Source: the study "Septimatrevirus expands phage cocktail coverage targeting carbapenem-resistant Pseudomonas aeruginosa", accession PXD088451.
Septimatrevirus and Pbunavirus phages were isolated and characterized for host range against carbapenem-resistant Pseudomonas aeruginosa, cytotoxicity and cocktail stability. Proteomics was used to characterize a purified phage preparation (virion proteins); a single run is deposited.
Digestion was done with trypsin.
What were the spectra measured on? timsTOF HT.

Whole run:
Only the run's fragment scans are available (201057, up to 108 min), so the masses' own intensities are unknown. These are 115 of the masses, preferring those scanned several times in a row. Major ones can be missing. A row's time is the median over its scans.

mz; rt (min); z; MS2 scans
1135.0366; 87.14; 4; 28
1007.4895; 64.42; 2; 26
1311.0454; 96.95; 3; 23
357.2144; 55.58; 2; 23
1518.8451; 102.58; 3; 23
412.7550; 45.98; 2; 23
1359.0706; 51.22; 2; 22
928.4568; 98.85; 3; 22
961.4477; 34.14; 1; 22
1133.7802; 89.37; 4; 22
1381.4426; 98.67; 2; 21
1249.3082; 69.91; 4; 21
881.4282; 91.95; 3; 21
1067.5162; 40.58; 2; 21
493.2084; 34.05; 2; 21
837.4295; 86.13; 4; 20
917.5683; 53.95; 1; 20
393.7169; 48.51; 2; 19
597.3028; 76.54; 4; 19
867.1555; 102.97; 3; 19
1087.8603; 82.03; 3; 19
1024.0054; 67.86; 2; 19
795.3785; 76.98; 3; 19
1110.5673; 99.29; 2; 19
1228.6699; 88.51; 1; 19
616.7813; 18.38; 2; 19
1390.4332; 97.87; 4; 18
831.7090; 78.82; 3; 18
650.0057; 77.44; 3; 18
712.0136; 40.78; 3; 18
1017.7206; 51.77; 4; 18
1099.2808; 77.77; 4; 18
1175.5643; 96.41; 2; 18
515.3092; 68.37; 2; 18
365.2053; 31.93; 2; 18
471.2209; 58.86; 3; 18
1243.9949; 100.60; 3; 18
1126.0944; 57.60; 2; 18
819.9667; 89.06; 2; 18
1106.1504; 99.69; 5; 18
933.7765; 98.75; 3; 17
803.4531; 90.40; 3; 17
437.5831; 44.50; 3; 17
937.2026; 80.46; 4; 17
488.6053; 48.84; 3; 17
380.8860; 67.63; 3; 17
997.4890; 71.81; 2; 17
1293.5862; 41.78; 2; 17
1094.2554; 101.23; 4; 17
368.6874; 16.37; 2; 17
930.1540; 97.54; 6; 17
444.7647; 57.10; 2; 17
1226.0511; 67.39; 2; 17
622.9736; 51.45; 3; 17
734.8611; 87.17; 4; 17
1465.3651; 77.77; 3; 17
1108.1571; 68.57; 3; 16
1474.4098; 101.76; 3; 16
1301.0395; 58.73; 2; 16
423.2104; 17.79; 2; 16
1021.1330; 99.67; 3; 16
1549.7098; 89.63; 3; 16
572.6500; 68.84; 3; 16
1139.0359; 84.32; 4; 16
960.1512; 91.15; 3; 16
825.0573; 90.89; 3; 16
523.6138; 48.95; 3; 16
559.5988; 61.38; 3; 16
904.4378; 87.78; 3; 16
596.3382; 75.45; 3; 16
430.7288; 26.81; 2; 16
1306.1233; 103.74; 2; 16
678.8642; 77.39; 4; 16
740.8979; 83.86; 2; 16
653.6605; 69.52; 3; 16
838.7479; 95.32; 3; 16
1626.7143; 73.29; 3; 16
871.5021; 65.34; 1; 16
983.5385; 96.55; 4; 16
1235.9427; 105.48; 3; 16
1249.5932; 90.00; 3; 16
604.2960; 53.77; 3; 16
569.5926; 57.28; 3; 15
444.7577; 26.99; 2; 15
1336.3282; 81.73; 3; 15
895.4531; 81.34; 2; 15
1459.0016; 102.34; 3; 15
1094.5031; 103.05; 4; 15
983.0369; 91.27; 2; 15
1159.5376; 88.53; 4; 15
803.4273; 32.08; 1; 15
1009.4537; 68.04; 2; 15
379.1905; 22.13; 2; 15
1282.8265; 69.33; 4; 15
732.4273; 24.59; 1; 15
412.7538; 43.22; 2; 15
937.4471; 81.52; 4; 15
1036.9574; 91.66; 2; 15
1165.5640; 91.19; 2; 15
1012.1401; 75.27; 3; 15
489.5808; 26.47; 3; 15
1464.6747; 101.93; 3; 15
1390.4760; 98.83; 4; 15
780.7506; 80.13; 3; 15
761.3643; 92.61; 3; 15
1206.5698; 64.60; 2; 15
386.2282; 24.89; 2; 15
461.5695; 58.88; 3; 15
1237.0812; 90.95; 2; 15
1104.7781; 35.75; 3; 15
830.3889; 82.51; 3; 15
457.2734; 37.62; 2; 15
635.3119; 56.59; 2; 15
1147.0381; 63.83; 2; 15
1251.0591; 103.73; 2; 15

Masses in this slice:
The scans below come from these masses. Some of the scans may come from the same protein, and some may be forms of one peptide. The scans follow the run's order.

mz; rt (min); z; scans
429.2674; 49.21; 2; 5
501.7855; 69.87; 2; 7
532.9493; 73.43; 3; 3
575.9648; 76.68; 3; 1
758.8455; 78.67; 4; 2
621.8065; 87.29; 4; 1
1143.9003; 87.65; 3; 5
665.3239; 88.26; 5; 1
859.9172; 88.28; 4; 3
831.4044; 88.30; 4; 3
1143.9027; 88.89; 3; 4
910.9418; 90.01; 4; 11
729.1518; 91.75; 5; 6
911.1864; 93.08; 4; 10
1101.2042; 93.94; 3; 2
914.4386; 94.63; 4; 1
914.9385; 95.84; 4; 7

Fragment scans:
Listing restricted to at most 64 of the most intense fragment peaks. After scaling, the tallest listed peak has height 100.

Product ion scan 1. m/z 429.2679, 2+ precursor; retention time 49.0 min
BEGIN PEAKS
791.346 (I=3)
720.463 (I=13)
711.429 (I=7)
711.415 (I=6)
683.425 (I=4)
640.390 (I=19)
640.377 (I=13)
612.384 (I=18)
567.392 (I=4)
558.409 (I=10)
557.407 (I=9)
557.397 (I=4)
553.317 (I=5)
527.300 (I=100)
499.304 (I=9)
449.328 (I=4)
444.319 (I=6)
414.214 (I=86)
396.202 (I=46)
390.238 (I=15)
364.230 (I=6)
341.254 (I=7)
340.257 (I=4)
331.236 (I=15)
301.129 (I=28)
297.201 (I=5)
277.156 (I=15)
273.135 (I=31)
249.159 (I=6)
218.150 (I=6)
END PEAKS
Matched peaks: 218.150 is y2 +AK, 331.236 is y3 +L, 444.319 is y4 +L, 557.407 is y5 +L, 720.463 is y6 +Y, 301.129 is b2 +HY, 414.214 is b3 +L, 527.300 is b4 +L, 640.377 is b5 +L, 711.415 is b6 +A, 396.202 is b3-H2O, 273.135 is a2, 499.304 is a4, 612.384 is a5, 683.425 is a6, 249.159 is internal-YL-CO, 277.156 is internal-YL, 390.238 is internal-YLL
Candidates: {"HYLLLAK": "99%"}

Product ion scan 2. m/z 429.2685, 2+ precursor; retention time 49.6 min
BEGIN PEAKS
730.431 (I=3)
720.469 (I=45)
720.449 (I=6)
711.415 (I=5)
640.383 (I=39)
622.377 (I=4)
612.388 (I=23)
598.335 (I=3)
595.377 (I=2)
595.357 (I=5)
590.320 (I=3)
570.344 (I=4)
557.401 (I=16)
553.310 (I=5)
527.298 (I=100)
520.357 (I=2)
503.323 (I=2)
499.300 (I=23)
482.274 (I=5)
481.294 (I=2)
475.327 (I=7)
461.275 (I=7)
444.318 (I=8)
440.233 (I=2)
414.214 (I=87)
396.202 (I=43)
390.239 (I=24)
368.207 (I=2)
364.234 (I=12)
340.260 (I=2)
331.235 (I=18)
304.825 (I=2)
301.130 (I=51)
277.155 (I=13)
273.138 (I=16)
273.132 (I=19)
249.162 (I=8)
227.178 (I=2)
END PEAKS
The same precursor as scan 1. The peaks in common include that scan's b3, b4, b5, b6, y3, y4, y5 and y6.
Matched peaks: 331.235 is y3 +LAK, 444.318 is y4 +L, 557.401 is y5 +L, 720.469 is y6 +Y, 301.130 is b2 +HY, 414.214 is b3 +L, 527.298 is b4 +L, 640.383 is b5 +L, 711.415 is b6 +A, 396.202 is b3-H2O, 622.377 is b5-H2O, 273.132 is a2, 499.300 is a4, 612.388 is a5, 249.162 is internal-YL-CO, 277.155 is internal-YL, 340.260 is internal-LLL, 390.239 is internal-YLL, 503.323 is internal-YLLL
Candidates: {"HYLLLAK": "99%"}

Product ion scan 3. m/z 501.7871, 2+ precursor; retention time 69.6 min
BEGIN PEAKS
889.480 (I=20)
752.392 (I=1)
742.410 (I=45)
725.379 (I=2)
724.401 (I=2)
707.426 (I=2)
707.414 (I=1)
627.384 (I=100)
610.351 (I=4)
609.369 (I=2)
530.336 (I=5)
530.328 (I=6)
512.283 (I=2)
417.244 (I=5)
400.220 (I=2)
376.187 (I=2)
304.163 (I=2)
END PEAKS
Matched peaks: 304.163 is y2 +ER, 417.244 is y3 +L, 530.328 is y4 +L, 627.384 is y5 +P, 742.410 is y6 +D, 889.480 is y7 +F, 376.187 is b3 +IFD, 400.220 is y3-NH3, 609.369 is y5-H2O, 610.351 is y5-NH3, 724.401 is y6-H2O, 725.379 is y6-NH3
Candidates: {"IFDPLLER": "99%"}

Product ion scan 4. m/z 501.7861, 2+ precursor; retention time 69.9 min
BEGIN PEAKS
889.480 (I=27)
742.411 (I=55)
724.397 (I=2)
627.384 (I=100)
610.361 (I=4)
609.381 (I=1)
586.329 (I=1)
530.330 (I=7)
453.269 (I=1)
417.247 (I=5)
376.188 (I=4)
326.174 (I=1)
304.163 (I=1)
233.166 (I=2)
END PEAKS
Same precursor as scan 3 and at about the same time. The peaks in common include that scan's b3, y2, y3, y4, y5, y6 and y7.
Matched peaks: 304.163 is y2 +ER, 417.247 is y3 +L, 530.330 is y4 +L, 627.384 is y5 +P, 742.411 is y6 +D, 889.480 is y7 +F, 376.188 is b3 +IFD, 586.329 is b5 +PL, 610.361 is y5-NH3, 724.397 is y6-H2O, 233.166 is a2, 326.174 is internal-DPL, 453.269 is internal-PLLE
Candidates: {"IFDPLLER": "99%"}

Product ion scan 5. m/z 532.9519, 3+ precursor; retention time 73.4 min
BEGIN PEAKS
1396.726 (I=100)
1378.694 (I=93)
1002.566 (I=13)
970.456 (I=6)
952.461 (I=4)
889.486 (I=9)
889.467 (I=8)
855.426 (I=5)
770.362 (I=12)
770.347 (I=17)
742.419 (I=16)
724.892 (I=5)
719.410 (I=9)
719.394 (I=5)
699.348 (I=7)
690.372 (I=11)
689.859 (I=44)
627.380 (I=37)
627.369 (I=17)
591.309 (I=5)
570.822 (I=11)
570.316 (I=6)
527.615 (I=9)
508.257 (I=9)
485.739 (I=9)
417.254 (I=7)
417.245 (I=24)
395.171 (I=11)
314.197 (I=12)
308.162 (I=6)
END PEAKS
Against scan 3, this peptide measures about 594.27 Da heavier. Shared peaks include scan 3's y3, y5, y6 and y7. Moved by the same mass: that scan's b3 to 970.456 (b8 here).
Matched peaks: 417.245 is y3 +LER, 627.380 is y5 +PL, 314.197 is y5 2+, 742.419 is y6 +D, 889.486 is y7 +F, 1002.566 is y8 +I, 570.316 is y9 2+ +H, 1396.726 is y11 +QE, 855.426 is b7, 970.456 is b8 +D, 485.739 is b8 2+, 1378.694 is y11-H2O, 689.859 is y11-H2O 2+, 952.461 is b8-H2O, 395.171 is internal-QEH, 508.257 is internal-IQEH
Candidates: {"SIQEHIFDPLLER": "99%"}

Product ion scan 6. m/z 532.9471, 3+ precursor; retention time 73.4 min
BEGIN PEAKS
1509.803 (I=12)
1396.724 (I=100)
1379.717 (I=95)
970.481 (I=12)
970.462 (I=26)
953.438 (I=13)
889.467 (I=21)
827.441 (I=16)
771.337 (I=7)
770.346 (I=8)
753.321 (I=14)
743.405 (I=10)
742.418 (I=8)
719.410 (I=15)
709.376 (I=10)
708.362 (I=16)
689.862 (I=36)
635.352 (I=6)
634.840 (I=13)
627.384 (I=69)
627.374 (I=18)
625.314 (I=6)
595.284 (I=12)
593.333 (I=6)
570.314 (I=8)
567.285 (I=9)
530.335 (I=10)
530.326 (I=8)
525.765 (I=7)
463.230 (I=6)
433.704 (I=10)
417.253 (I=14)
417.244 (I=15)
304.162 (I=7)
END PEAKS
The same precursor as scan 5 and at about the same time. Recurring here: scan 5's b8, y3, y5, y6, y7, y9 2+ and y11.
Matched peaks: 304.162 is y2 +ER, 417.244 is y3 +L, 530.326 is y4 +L, 627.384 is y5 +P, 742.418 is y6 +D, 889.467 is y7 +F, 570.314 is y9 2+ +HI, 634.840 is y10 2+ +E, 1396.724 is y11 +Q, 1509.803 is y12 +I, 595.284 is b5, 708.362 is b6 +I, 970.462 is b8 +FD, 1379.717 is y11-NH3, 689.862 is y11-H2O 2+, 953.438 is b8-NH3, 567.285 is a5
Candidates: {"SIQEHIFDPLLER": "90%"}

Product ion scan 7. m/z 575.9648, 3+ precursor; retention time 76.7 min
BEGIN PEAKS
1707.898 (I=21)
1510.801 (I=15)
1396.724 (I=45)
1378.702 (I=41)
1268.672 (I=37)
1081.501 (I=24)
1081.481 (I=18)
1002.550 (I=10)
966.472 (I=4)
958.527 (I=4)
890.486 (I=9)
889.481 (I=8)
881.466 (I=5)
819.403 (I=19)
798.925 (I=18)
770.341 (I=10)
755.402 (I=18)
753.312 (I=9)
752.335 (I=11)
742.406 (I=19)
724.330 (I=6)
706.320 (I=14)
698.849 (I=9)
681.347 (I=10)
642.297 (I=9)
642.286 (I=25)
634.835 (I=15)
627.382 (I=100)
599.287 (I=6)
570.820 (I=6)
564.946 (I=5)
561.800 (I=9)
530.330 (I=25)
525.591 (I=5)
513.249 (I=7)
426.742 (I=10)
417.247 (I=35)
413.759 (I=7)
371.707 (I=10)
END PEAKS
Relative to scan 5, the neutral mass is about 129.04 Da heavier. The peaks in common include that scan's y3, y5, y6, y7, y8 and y11. Moved by the same mass, divided by the ion's charge: that scan's y9 2+ to 634.835 (y10 2+ here).
Matched peaks: 417.247 is y3 +LER, 530.330 is y4 +L, 627.382 is y5 +P, 742.406 is y6 +D, 371.707 is y6 2+, 889.481 is y7 +F, 1002.550 is y8 +I, 1268.672 is y10 +EH, 634.835 is y10 2+, 1396.724 is y11 +Q, 755.402 is y12 2+ +I, 798.925 is y13 2+ +S, 724.330 is b6, 561.800 is y9-NH3 2+, 1378.702 is y11-H2O, 706.320 is b6-H2O, 819.403 is b7-H2O, 966.472 is b8-H2O, 1081.501 is b9-H2O, 513.249 is internal-HIFD, 890.486 is y7 13C
Candidates: {"ESIQEHIFDPLLER": "99%"}

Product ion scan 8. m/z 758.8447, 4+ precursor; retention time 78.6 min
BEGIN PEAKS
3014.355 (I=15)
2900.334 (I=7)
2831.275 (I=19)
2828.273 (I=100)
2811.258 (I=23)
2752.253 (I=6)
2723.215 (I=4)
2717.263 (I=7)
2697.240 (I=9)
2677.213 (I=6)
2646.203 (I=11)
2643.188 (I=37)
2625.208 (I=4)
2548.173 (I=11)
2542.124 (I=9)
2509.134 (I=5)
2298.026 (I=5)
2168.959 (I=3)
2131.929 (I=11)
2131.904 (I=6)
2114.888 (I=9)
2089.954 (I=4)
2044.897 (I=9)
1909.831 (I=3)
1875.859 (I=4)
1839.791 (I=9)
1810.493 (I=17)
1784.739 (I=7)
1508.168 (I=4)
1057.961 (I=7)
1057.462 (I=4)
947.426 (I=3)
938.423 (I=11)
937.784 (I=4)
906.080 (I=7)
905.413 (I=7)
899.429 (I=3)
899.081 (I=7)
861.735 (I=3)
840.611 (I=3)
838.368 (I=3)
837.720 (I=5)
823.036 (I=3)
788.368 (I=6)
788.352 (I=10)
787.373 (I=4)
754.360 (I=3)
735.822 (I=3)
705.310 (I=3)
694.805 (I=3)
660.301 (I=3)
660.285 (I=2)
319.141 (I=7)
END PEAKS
Matched peaks: 660.301 is y5, 788.352 is y6 +Q, 1875.859 is y15, 938.423 is y15 2+, 2089.954 is y17 +TI, 2542.124 is y21, 2643.188 is y22 +T, 905.413 is y23 3+ +A, 2828.273 is y24 +N, 319.141 is b3 +GFN, 2044.897 is b18, 2131.929 is b19 +S, 2752.253 is b24, 2625.208 is y22-H2O, 2697.240 is y23-NH3, 2811.258 is y24-NH3, 1784.739 is b16-H2O, 2114.888 is b19-NH3, 1057.462 is b19-H2O 2+, 1057.961 is b19-NH3 2+
Candidates: {"GFNATGEHETISYHEELESIQEHIFD": "90%"}

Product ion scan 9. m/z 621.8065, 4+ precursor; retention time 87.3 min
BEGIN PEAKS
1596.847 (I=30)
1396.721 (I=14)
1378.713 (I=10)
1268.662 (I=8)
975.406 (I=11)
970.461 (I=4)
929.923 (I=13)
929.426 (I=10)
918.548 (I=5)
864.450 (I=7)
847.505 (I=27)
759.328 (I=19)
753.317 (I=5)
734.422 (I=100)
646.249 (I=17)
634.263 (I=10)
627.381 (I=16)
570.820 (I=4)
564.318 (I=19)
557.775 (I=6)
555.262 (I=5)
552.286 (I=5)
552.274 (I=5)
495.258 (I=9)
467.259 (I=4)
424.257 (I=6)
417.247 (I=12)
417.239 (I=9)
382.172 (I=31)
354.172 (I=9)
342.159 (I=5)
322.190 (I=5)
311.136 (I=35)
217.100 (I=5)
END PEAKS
Compared with scan 7, the neutral mass is about 758.32 Da heavier. Recurring here: scan 7's y3, y5, y10 and y11.
Matched peaks: 417.247 is y3 +LER, 627.381 is y5 +PL, 1268.662 is y10, 1396.721 is y11 +Q, 1596.847 is y13 +SI, 646.249 is b5, 759.328 is b6 +L, 975.406 is b8 +ES, 929.426 is b15 2+, 1378.713 is y11-H2O, 929.923 is b15 2+ 13C
Candidates: {"SYHEELESIQEHIFDPLLER": "90%"}

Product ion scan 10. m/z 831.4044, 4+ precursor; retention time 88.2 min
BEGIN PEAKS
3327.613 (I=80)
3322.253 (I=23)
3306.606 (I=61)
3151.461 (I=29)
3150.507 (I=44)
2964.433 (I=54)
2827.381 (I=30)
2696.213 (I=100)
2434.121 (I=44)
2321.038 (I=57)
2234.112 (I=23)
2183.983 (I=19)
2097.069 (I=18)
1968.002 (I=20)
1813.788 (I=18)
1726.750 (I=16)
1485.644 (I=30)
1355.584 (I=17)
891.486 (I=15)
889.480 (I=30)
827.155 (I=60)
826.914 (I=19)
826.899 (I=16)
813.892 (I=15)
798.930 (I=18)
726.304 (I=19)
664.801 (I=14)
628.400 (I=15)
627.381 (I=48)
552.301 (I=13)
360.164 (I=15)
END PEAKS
Compared with scan 7, the neutral mass is about 1596.72 Da heavier. Recurring here: that scan's y5, y7 and y13 2+. Shifted by that mass: that scan's b6 to 2321.038 (b20 here).
Matched peaks: 627.381 is y5, 889.480 is y7 +FD, 798.930 is y13 2+, 1968.002 is y16 +ELE, 2097.069 is y17 +E, 2234.112 is y18 +H, 2827.381 is y23, 2964.433 is y24 +H, 3150.507 is y26 +GE, 726.304 is b7, 1355.584 is b12, 1726.750 is b15 +ELE, 1813.788 is b16 +S, 2183.983 is b19 +IQE, 2321.038 is b20 +H, 2434.121 is b21 +I, 2696.213 is b23 +FD, 826.899 is p-H2O 4+, 827.155 is p-NH3 4+
Candidates: {"ATGEHETISYHEELESIQEHIFDPLLER": "90%"}

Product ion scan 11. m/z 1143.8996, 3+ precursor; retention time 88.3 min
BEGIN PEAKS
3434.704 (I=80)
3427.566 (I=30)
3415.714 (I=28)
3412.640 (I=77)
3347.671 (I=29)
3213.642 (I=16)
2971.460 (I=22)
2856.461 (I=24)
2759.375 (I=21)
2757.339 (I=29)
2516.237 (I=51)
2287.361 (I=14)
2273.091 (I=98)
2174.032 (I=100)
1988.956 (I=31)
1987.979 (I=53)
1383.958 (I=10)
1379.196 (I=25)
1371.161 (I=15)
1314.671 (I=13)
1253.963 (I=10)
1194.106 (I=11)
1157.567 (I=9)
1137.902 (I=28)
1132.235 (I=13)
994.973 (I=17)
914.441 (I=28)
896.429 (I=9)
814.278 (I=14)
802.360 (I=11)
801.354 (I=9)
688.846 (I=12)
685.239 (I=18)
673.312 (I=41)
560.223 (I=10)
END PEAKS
Matched peaks: 1988.956 is y18, 994.973 is y18 2+, 1194.106 is y21 2+ +IVW, 2516.237 is y22 +E, 2757.339 is y24 +QL, 1379.196 is y24 2+, 2856.461 is y25 +V, 2971.460 is y26 +D, 3213.642 is y28 +EI, 673.312 is b6, 801.354 is b7 +Q, 914.441 is b8 +L, 896.429 is b8-H2O, 1137.902 is p-H2O 3+
Candidates: {"SEEIDVQLEIVWNPVDSTSSQQQAELNN(deam)KK": "20%", "SEEIDVQLEIVWNPVDSTSSQQQAELN(deam)NKK": "20%", "SEEIDVQLEIVWN(deam)PVDSTSSQQQAELNNKK": "15%", "SEEIDVQ(deam)LEIVWNPVDSTSSQQQAELNNKK": "15%", "other": "30%"}

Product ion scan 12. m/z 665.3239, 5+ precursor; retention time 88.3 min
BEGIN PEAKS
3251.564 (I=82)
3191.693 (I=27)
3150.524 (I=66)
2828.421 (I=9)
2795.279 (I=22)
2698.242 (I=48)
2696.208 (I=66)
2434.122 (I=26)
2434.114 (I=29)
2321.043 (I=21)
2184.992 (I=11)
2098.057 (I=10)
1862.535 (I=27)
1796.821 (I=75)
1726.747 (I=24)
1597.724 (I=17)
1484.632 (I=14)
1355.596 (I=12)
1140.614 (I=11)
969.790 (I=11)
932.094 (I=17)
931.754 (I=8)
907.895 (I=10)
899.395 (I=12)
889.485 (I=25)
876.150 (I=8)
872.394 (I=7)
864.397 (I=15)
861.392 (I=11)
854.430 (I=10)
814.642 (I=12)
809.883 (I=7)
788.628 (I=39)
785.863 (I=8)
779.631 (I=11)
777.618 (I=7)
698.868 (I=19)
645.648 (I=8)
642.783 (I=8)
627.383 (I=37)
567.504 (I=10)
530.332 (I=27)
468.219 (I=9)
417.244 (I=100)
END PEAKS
The same neutral mass as scan 10, at another charge and at about the same time. Shared peaks include that scan's b12, b15, b20, b21, b23, y5, y7 and y26.
Matched peaks: 417.244 is y3 +LER, 530.332 is y4 +L, 627.383 is y5 +P, 889.485 is y7 +FD, 698.868 is y11 2+, 3150.524 is y26, 3251.564 is y27 +T, 1355.596 is b12, 1484.632 is b13 +E, 1597.724 is b14 +L, 1726.747 is b15 +E, 2321.043 is b20, 2434.114 is b21 +I, 2696.208 is b23 +FD, 899.395 is b23 3+, 931.754 is b24 3+ +P, 854.430 is y14-H2O 2+, 932.094 is b24 3+ 13C
Candidates: {"ATGEHETISYHEELESIQEHIFDPLLER": "90%"}

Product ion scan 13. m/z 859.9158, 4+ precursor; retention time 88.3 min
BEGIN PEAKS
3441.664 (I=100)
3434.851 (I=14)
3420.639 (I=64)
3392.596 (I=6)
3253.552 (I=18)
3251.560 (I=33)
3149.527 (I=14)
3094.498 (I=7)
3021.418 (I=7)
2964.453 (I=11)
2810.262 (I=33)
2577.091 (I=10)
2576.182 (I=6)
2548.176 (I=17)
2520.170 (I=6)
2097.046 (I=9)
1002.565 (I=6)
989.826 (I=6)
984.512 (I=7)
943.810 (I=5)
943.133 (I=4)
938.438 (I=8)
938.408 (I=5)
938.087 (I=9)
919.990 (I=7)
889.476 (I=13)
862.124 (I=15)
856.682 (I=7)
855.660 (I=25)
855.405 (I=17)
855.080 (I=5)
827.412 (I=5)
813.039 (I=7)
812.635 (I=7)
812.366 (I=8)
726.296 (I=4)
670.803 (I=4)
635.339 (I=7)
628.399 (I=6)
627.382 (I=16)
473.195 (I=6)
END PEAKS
Relative to scan 10, the neutral mass is about 114.05 Da heavier. Shared peaks include that scan's y5, y7, y17 and y24. Moved by the same mass: that scan's b21 to 2548.176 (b22 here), b23 to 2810.262 (b24 here).
Matched peaks: 627.382 is y5, 889.476 is y7 +FD, 1002.565 is y8 +I, 919.990 is y15 2+, 984.512 is y16 2+ +E, 2097.046 is y17 +E, 943.133 is y23 3+, 2964.453 is y24 +H, 3251.560 is y27 +TGE, 473.195 is b5, 670.803 is b12 2+, 812.366 is b21 3+, 2548.176 is b22 +I, 2810.262 is b24 +FD, 2520.170 is a22, 855.405 is p-H2O 4+, 855.660 is p-NH3 4+
Candidates: {"NATGEHETISYHEELESIQEHIFDPLLER": "90%"}

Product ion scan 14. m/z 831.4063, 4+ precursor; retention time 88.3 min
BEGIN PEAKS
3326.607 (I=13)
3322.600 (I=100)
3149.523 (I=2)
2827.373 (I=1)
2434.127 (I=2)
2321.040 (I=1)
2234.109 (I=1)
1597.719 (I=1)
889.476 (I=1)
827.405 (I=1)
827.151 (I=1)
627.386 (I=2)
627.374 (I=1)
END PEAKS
Same precursor as scan 10 and at about the same time. Recurring here: that scan's b20, b21, y5, y7, y18 and y23.
Matched peaks: 627.386 is y5, 889.476 is y7 +FD, 2234.109 is y18, 2827.373 is y23, 1597.719 is b14, 2321.040 is b20, 2434.127 is b21 +I, 827.151 is p-NH3 4+, 3322.600 is p, 827.405 is p-NH3 4+ 13C
Candidates: {"ATGEHETISYHEELESIQEHIFDPLLER": "60%", "other": "40%"}

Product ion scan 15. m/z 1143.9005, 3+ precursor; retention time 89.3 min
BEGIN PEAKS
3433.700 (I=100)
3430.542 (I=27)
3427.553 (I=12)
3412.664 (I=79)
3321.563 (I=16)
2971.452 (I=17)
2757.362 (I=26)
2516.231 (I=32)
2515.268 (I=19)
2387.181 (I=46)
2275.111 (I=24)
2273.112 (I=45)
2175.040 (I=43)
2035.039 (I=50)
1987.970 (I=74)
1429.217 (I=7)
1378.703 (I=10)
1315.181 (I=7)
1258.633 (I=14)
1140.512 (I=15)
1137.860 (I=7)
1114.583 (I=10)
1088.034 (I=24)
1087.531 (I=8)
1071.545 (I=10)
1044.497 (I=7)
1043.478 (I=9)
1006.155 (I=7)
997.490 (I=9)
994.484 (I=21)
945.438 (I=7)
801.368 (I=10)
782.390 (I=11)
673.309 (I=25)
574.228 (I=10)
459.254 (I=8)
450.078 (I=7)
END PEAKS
Matched peaks: 782.390 is y14 2+, 2175.040 is y19, 1088.034 is y19 2+, 2387.181 is y21 +IV, 2516.231 is y22 +E, 1258.633 is y22 2+, 1315.181 is y23 2+ +L, 2757.362 is y24 +Q, 2971.452 is y26 +DV, 574.228 is b5, 673.309 is b6 +V, 801.368 is b7 +Q, 1043.478 is b9 +LE
Candidates: {"SEEIDVQLEIVWNPVDSTSSQQQAELNN(deam)KK": "30%", "SEEIDVQLEIVWNPVDSTSSQQQAELN(deam)NKK": "30%", "SEEIDVQLEIVWNPVDSTSSQQ(deam)QAELNNKK": "5%", "SEEIDVQLEIVWNPVDSTSSQQQ(deam)AELNNKK": "5%", "other": "30%"}

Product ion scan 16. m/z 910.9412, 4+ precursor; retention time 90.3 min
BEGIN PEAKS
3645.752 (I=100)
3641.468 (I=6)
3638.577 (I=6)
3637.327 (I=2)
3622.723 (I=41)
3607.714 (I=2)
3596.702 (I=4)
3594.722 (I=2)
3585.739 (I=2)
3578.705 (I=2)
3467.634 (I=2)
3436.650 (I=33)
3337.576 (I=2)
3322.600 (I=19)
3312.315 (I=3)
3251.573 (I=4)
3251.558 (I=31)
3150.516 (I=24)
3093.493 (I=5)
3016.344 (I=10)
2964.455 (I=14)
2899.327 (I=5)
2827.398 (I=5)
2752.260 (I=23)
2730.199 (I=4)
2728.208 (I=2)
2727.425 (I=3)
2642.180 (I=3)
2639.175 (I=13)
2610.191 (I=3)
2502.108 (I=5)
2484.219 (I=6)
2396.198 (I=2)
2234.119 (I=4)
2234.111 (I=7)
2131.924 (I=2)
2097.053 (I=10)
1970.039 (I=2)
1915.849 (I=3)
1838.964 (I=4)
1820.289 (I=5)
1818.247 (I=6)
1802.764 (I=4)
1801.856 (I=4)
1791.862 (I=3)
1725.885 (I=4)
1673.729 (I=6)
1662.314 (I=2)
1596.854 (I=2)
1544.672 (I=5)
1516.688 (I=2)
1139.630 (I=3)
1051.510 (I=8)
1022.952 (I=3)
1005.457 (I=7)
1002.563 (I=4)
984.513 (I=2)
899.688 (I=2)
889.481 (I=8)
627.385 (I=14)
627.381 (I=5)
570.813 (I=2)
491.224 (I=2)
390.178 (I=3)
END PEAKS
Against scan 13, the neutral mass is about 204.10 Da heavier. Shared peaks include scan 13's y5, y7, y8, y16 2+, y17, y24 and y27. Shifted by that mass: scan 13's b22 to 2752.260 (b24 here).
Matched peaks: 627.381 is y5, 889.481 is y7 +FD, 1002.563 is y8 +I, 1139.630 is y9 +H, 1596.854 is y13, 1725.885 is y14 +E, 1838.964 is y15 +L, 984.513 is y16 2+ +E, 2097.053 is y17 +E, 2234.111 is y18 +H, 2484.219 is y20 +SY, 2827.398 is y23 +ETI, 2964.455 is y24 +H, 3093.493 is y25 +E, 3150.516 is y26 +G, 3251.558 is y27 +T, 3322.600 is y28 +A, 3436.650 is y29 +N, 390.178 is b4, 491.224 is b5 +T, 1544.672 is b14, 1673.729 is b15 +E, 1802.764 is b16 +E, 1915.849 is b17 +L, 1022.952 is b18 2+ +E, 2131.924 is b19 +S, 2502.108 is b22 +IQE, 2639.175 is b23 +H, 2752.260 is b24 +I, 2899.327 is b25 +F, 1005.457 is b26 3+ +D, 3337.576 is b29 +PLL, 1516.688 is a14
Candidates: {"GFNATGEHETISYHEELESIQEHIFDPLLER": "99%"}

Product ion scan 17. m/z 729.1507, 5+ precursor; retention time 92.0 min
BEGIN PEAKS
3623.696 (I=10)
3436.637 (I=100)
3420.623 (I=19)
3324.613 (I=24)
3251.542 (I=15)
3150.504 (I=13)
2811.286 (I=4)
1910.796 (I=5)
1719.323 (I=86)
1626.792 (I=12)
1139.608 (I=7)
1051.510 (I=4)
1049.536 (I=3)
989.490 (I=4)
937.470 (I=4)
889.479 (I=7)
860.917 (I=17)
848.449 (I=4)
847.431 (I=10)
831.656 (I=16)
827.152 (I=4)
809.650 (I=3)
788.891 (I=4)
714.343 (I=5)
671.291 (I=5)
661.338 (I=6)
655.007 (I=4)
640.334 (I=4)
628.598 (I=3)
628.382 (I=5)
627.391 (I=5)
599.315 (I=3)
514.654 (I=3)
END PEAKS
Matched peaks: 627.391 is y5, 889.479 is y7 +FD, 1139.608 is y9 +HI, 1049.536 is y17 2+, 1626.792 is y27 2+, 1719.323 is y29 2+ +NA, 3420.623 is y29-NH3
Candidates: {"GFNATGEHETISYHEELESIQ(deam)EHIFDPLLER": "40%", "GFNATGEHETISYHEELESIQEHIFDPLLER selected as M+1": "5%", "GFN(deam)ATGEHETISYHEELESIQEHIFDPLLER": "5%", "other": "50%"}

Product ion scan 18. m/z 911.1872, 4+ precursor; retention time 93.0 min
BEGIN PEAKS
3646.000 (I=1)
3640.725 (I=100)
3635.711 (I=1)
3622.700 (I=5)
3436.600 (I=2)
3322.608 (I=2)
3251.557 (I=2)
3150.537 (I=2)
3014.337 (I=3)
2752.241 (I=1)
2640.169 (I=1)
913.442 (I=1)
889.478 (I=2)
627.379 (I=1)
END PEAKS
Matched peaks: 627.379 is y5, 889.478 is y7 +FD, 3150.537 is y26, 3251.557 is y27 +T, 3322.608 is y28 +A, 3436.600 is y29 +N, 2752.241 is b24, 3014.337 is b26 +FD, 3640.725 is p
Candidates: {"GFNATGEHETISYHEELESIQEHIFDPLLER selected as M+1": "55%", "GFN(deam)ATGEHETISYHEELESIQEHIFDPLLER": "5%", "other": "40%"}

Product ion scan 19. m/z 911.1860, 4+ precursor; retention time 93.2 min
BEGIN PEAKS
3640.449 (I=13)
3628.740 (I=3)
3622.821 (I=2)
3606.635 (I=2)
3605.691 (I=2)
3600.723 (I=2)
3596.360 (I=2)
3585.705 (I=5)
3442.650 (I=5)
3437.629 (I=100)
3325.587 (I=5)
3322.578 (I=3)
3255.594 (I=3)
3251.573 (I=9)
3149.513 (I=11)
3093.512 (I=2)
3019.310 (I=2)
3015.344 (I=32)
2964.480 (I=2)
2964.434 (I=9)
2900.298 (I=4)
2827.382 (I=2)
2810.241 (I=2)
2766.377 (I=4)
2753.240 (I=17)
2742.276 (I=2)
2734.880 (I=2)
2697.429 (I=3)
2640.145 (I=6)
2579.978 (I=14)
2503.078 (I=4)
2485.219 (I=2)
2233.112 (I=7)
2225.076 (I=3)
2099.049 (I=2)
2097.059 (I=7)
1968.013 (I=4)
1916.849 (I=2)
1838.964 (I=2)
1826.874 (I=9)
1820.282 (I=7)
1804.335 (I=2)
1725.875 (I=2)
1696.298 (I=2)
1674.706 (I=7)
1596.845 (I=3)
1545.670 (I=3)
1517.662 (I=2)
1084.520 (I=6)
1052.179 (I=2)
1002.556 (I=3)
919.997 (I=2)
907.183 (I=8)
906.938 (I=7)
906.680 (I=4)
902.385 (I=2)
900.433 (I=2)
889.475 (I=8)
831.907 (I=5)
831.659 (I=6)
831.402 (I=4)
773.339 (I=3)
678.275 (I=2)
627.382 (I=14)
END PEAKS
Against scan 16, the neutral mass is about 0.98 Da heavier. Shared peaks include scan 16's y14, y15, y17, y23, y24, y25, y27 and y28. Moved by the same mass: that scan's b14 to 1545.670, b15 to 1674.706, b17 to 1916.849, b22 to 2503.078, b23 to 2640.145.
Matched peaks: 627.382 is y5, 889.475 is y7 +FD, 1002.556 is y8 +I, 1596.845 is y13, 1725.875 is y14 +E, 1838.964 is y15 +L, 919.997 is y15 2+, 1968.013 is y16 +E, 2097.059 is y17 +E, 2827.382 is y23, 2964.434 is y24 +H, 3093.512 is y25 +E, 3251.573 is y27 +TG, 1084.520 is y27 3+, 3322.578 is y28 +A, 831.402 is y28 4+, 3437.629 is y29 +N(deam), 678.275 is b7, 1545.670 is b14, 773.339 is b14 2+, 1674.706 is b15 +E, 902.385 is b16 2+ +E, 1916.849 is b17 +L, 2503.078 is b22, 2640.145 is b23 +H, 2753.240 is b24 +I, 2900.298 is b25 +F, 3015.344 is b26 +D, 1517.662 is a14, 906.680 is p-H2O 4+, 906.938 is p-NH3 4+, 831.659 is y28 4+ 13C, 831.907 is y28 4+ 13C2, 907.183 is p-NH3 4+ 13C
Candidates: {"GFN(deam)ATGEHETISYHEELESIQEHIFDPLLER": "90%"}

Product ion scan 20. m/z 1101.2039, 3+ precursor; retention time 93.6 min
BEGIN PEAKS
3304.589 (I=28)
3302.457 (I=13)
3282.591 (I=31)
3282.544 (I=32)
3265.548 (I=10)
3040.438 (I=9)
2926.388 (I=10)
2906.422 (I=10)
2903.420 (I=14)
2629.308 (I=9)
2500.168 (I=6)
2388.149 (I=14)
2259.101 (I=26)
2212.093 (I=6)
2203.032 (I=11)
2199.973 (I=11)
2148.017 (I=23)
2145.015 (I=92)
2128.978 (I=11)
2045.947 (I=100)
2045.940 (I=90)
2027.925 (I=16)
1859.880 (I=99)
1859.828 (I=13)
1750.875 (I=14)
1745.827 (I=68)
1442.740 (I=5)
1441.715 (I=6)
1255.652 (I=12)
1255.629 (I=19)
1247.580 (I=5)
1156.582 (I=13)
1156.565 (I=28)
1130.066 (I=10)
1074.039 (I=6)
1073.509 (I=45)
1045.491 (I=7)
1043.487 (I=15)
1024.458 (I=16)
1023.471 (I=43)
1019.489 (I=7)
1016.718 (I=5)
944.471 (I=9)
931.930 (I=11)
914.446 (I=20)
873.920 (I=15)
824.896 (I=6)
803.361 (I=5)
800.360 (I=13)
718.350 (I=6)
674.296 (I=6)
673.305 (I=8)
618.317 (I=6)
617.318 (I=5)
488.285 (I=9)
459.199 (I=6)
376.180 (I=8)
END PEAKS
Matched peaks: 488.285 is y4, 617.318 is y5 +E, 944.471 is y8 +QQA, 824.896 is y15 2+, 1745.827 is y16 +P, 1859.880 is y17 +N, 2045.947 is y18 +W, 1023.471 is y18 2+, 2145.015 is y19 +V, 673.305 is b6, 914.446 is b8 +QL, 1043.487 is b9 +E, 1156.565 is b10 +I, 1255.652 is b11 +V, 1441.715 is b12 +W, 2926.388 is b26, 3040.438 is b27 +N, 2027.925 is y18-H2O, 618.317 is y5 13C
Candidates: {"SEEIDVQLEIVWNPVDSTSSQQQAELNNK selected as M+1": "90%"}

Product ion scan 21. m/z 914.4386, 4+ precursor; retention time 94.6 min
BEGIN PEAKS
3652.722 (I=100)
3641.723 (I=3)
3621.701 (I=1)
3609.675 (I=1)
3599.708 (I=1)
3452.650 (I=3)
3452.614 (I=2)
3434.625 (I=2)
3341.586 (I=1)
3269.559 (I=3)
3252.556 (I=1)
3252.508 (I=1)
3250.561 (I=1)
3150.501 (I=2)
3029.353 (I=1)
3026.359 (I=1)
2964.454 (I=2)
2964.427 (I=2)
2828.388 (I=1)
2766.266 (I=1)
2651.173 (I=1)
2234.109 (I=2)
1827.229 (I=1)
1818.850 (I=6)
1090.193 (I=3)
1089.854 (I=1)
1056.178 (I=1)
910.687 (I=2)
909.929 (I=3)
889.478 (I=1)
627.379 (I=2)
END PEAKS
Matched peaks: no assignments
Candidates: none found

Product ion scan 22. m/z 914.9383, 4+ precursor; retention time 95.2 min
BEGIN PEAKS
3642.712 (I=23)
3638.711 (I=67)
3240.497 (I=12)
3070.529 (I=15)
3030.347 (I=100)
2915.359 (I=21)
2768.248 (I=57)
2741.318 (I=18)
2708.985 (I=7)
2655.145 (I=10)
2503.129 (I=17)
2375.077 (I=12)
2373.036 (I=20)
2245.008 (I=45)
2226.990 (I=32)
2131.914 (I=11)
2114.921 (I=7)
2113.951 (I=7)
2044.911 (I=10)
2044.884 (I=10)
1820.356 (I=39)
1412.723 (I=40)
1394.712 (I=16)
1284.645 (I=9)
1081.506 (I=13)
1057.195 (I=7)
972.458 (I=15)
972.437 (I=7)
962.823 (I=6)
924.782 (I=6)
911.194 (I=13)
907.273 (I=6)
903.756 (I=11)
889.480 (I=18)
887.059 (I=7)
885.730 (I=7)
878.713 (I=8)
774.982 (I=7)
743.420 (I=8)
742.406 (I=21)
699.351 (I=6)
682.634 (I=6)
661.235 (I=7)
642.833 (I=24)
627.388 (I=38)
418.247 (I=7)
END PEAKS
Matched peaks: 627.388 is y5, 742.406 is y6 +D, 889.480 is y7 +F, 1284.645 is y10 +EH(ox)I, 642.833 is y10 2+, 1412.723 is y11 +Q, 2044.884 is b18, 2131.914 is b19 +S, 2245.008 is b20 +I, 2373.036 is b21 +Q, 2655.145 is b23 +EH(ox), 885.730 is b23 3+, 2768.248 is b24 +I, 2915.359 is b25 +F, 972.437 is b25 3+, 3030.347 is b26 +D, 3240.497 is b28 +PL, 1394.712 is y11-H2O, 2113.951 is b19-H2O, 2114.921 is b19-NH3, 2226.990 is b20-H2O
Candidates: {"GFNATGEHETISYHEELESIQEH(ox)IFDPLLER": "40%", "other": "60%"}

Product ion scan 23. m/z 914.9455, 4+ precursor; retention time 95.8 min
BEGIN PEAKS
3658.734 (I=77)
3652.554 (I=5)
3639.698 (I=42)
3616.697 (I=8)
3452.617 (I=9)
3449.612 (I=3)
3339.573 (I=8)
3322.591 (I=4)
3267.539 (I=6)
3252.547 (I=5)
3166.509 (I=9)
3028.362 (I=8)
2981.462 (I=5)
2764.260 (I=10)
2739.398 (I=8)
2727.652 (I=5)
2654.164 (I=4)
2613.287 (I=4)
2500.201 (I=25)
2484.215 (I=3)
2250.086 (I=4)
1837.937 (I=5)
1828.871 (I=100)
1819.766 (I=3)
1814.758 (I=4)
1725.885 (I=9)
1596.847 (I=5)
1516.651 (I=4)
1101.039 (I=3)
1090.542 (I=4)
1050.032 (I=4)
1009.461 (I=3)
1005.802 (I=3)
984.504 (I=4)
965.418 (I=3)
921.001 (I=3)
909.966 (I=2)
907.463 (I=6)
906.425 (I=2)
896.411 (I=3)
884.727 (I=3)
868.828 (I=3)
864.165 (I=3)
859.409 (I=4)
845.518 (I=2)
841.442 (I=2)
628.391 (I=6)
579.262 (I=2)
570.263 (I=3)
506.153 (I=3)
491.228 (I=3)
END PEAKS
Matched peaks: 1596.847 is y13, 1725.885 is y14 +E, 984.504 is y16 2+ +EL, 2250.086 is y18 +H(ox)E, 2500.201 is y20 +SY, 2613.287 is y21 +I, 3166.509 is y26, 3267.539 is y27 +T, 3452.617 is y29 +NA, 491.228 is b5, 579.262 is b11 2+, 570.263 is b11-H2O 2+, 1828.871 is p 2+
Candidates: {"GFNATGEHETISYH(ox)EELESIQEHIFDPLLER": "35%", "other": "65%"}

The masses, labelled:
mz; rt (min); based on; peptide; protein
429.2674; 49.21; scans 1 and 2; HYLLLAK; Uncharacterized protein (A0A6M4B9T0)
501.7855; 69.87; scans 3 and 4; IFDPLLER; Uncharacterized protein (A0A6M4B9T0)
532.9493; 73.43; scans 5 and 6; SIQEHIFDPLLER; Uncharacterized protein (A0A6M4B9T0)
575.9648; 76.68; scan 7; ESIQEHIFDPLLER; Uncharacterized protein (A0A6M4B9T0)
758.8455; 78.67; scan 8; GFNATGEHETISYHEELESIQEHIFD; Uncharacterized protein (A0A6M4B9T0)
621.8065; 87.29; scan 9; SYHEELESIQEHIFDPLLER; Uncharacterized protein (A0A6M4B9T0)
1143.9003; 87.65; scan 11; SEEIDVQLEIVWNPVDSTSSQQQAELNN(deam)KK (only a guess); Uncharacterized protein (A0A6M4B9T0), if the peptide is right
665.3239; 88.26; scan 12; ATGEHETISYHEELESIQEHIFDPLLER; Uncharacterized protein (A0A6M4B9T0)
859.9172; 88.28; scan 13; NATGEHETISYHEELESIQEHIFDPLLER; Uncharacterized protein (A0A6M4B9T0)
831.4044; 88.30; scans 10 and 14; ATGEHETISYHEELESIQEHIFDPLLER; Uncharacterized protein (A0A6M4B9T0)
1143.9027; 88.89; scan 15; SEEIDVQLEIVWNPVDSTSSQQQAELNN(deam)KK (only a guess); Uncharacterized protein (A0A6M4B9T0), if the peptide is right
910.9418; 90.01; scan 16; GFNATGEHETISYHEELESIQEHIFDPLLER; Uncharacterized protein (A0A6M4B9T0)
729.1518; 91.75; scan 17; GFNATGEHETISYHEELESIQ(deam)EHIFDPLLER (only a guess); Uncharacterized protein (A0A6M4B9T0), if the peptide is right
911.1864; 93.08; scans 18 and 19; GFN(deam)ATGEHETISYHEELESIQEHIFDPLLER; Uncharacterized protein (A0A6M4B9T0)
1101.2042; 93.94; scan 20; SEEIDVQLEIVWNPVDSTSSQQQAELNNK selected as M+1; Uncharacterized protein (A0A6M4B9T0)
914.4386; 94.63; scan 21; not assigned; -
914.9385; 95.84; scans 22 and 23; GFNATGEHETISYHEELESIQEH(ox)IFDPLLER (only a guess); Uncharacterized protein (A0A6M4B9T0), if the peptide is right

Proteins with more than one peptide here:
- Scans 1, 2, 3, 4, 5, 6, 7, 8, 9, 10, 12, 13, 16, 19 and 20: 10 peptides of Uncharacterized protein (A0A6M4B9T0, Pseudomonas phage Epa15). These scans cover residues 387-453 of its 765 residues. Scans 11, 14, 15, 17, 18, 22 and 23 may belong here too.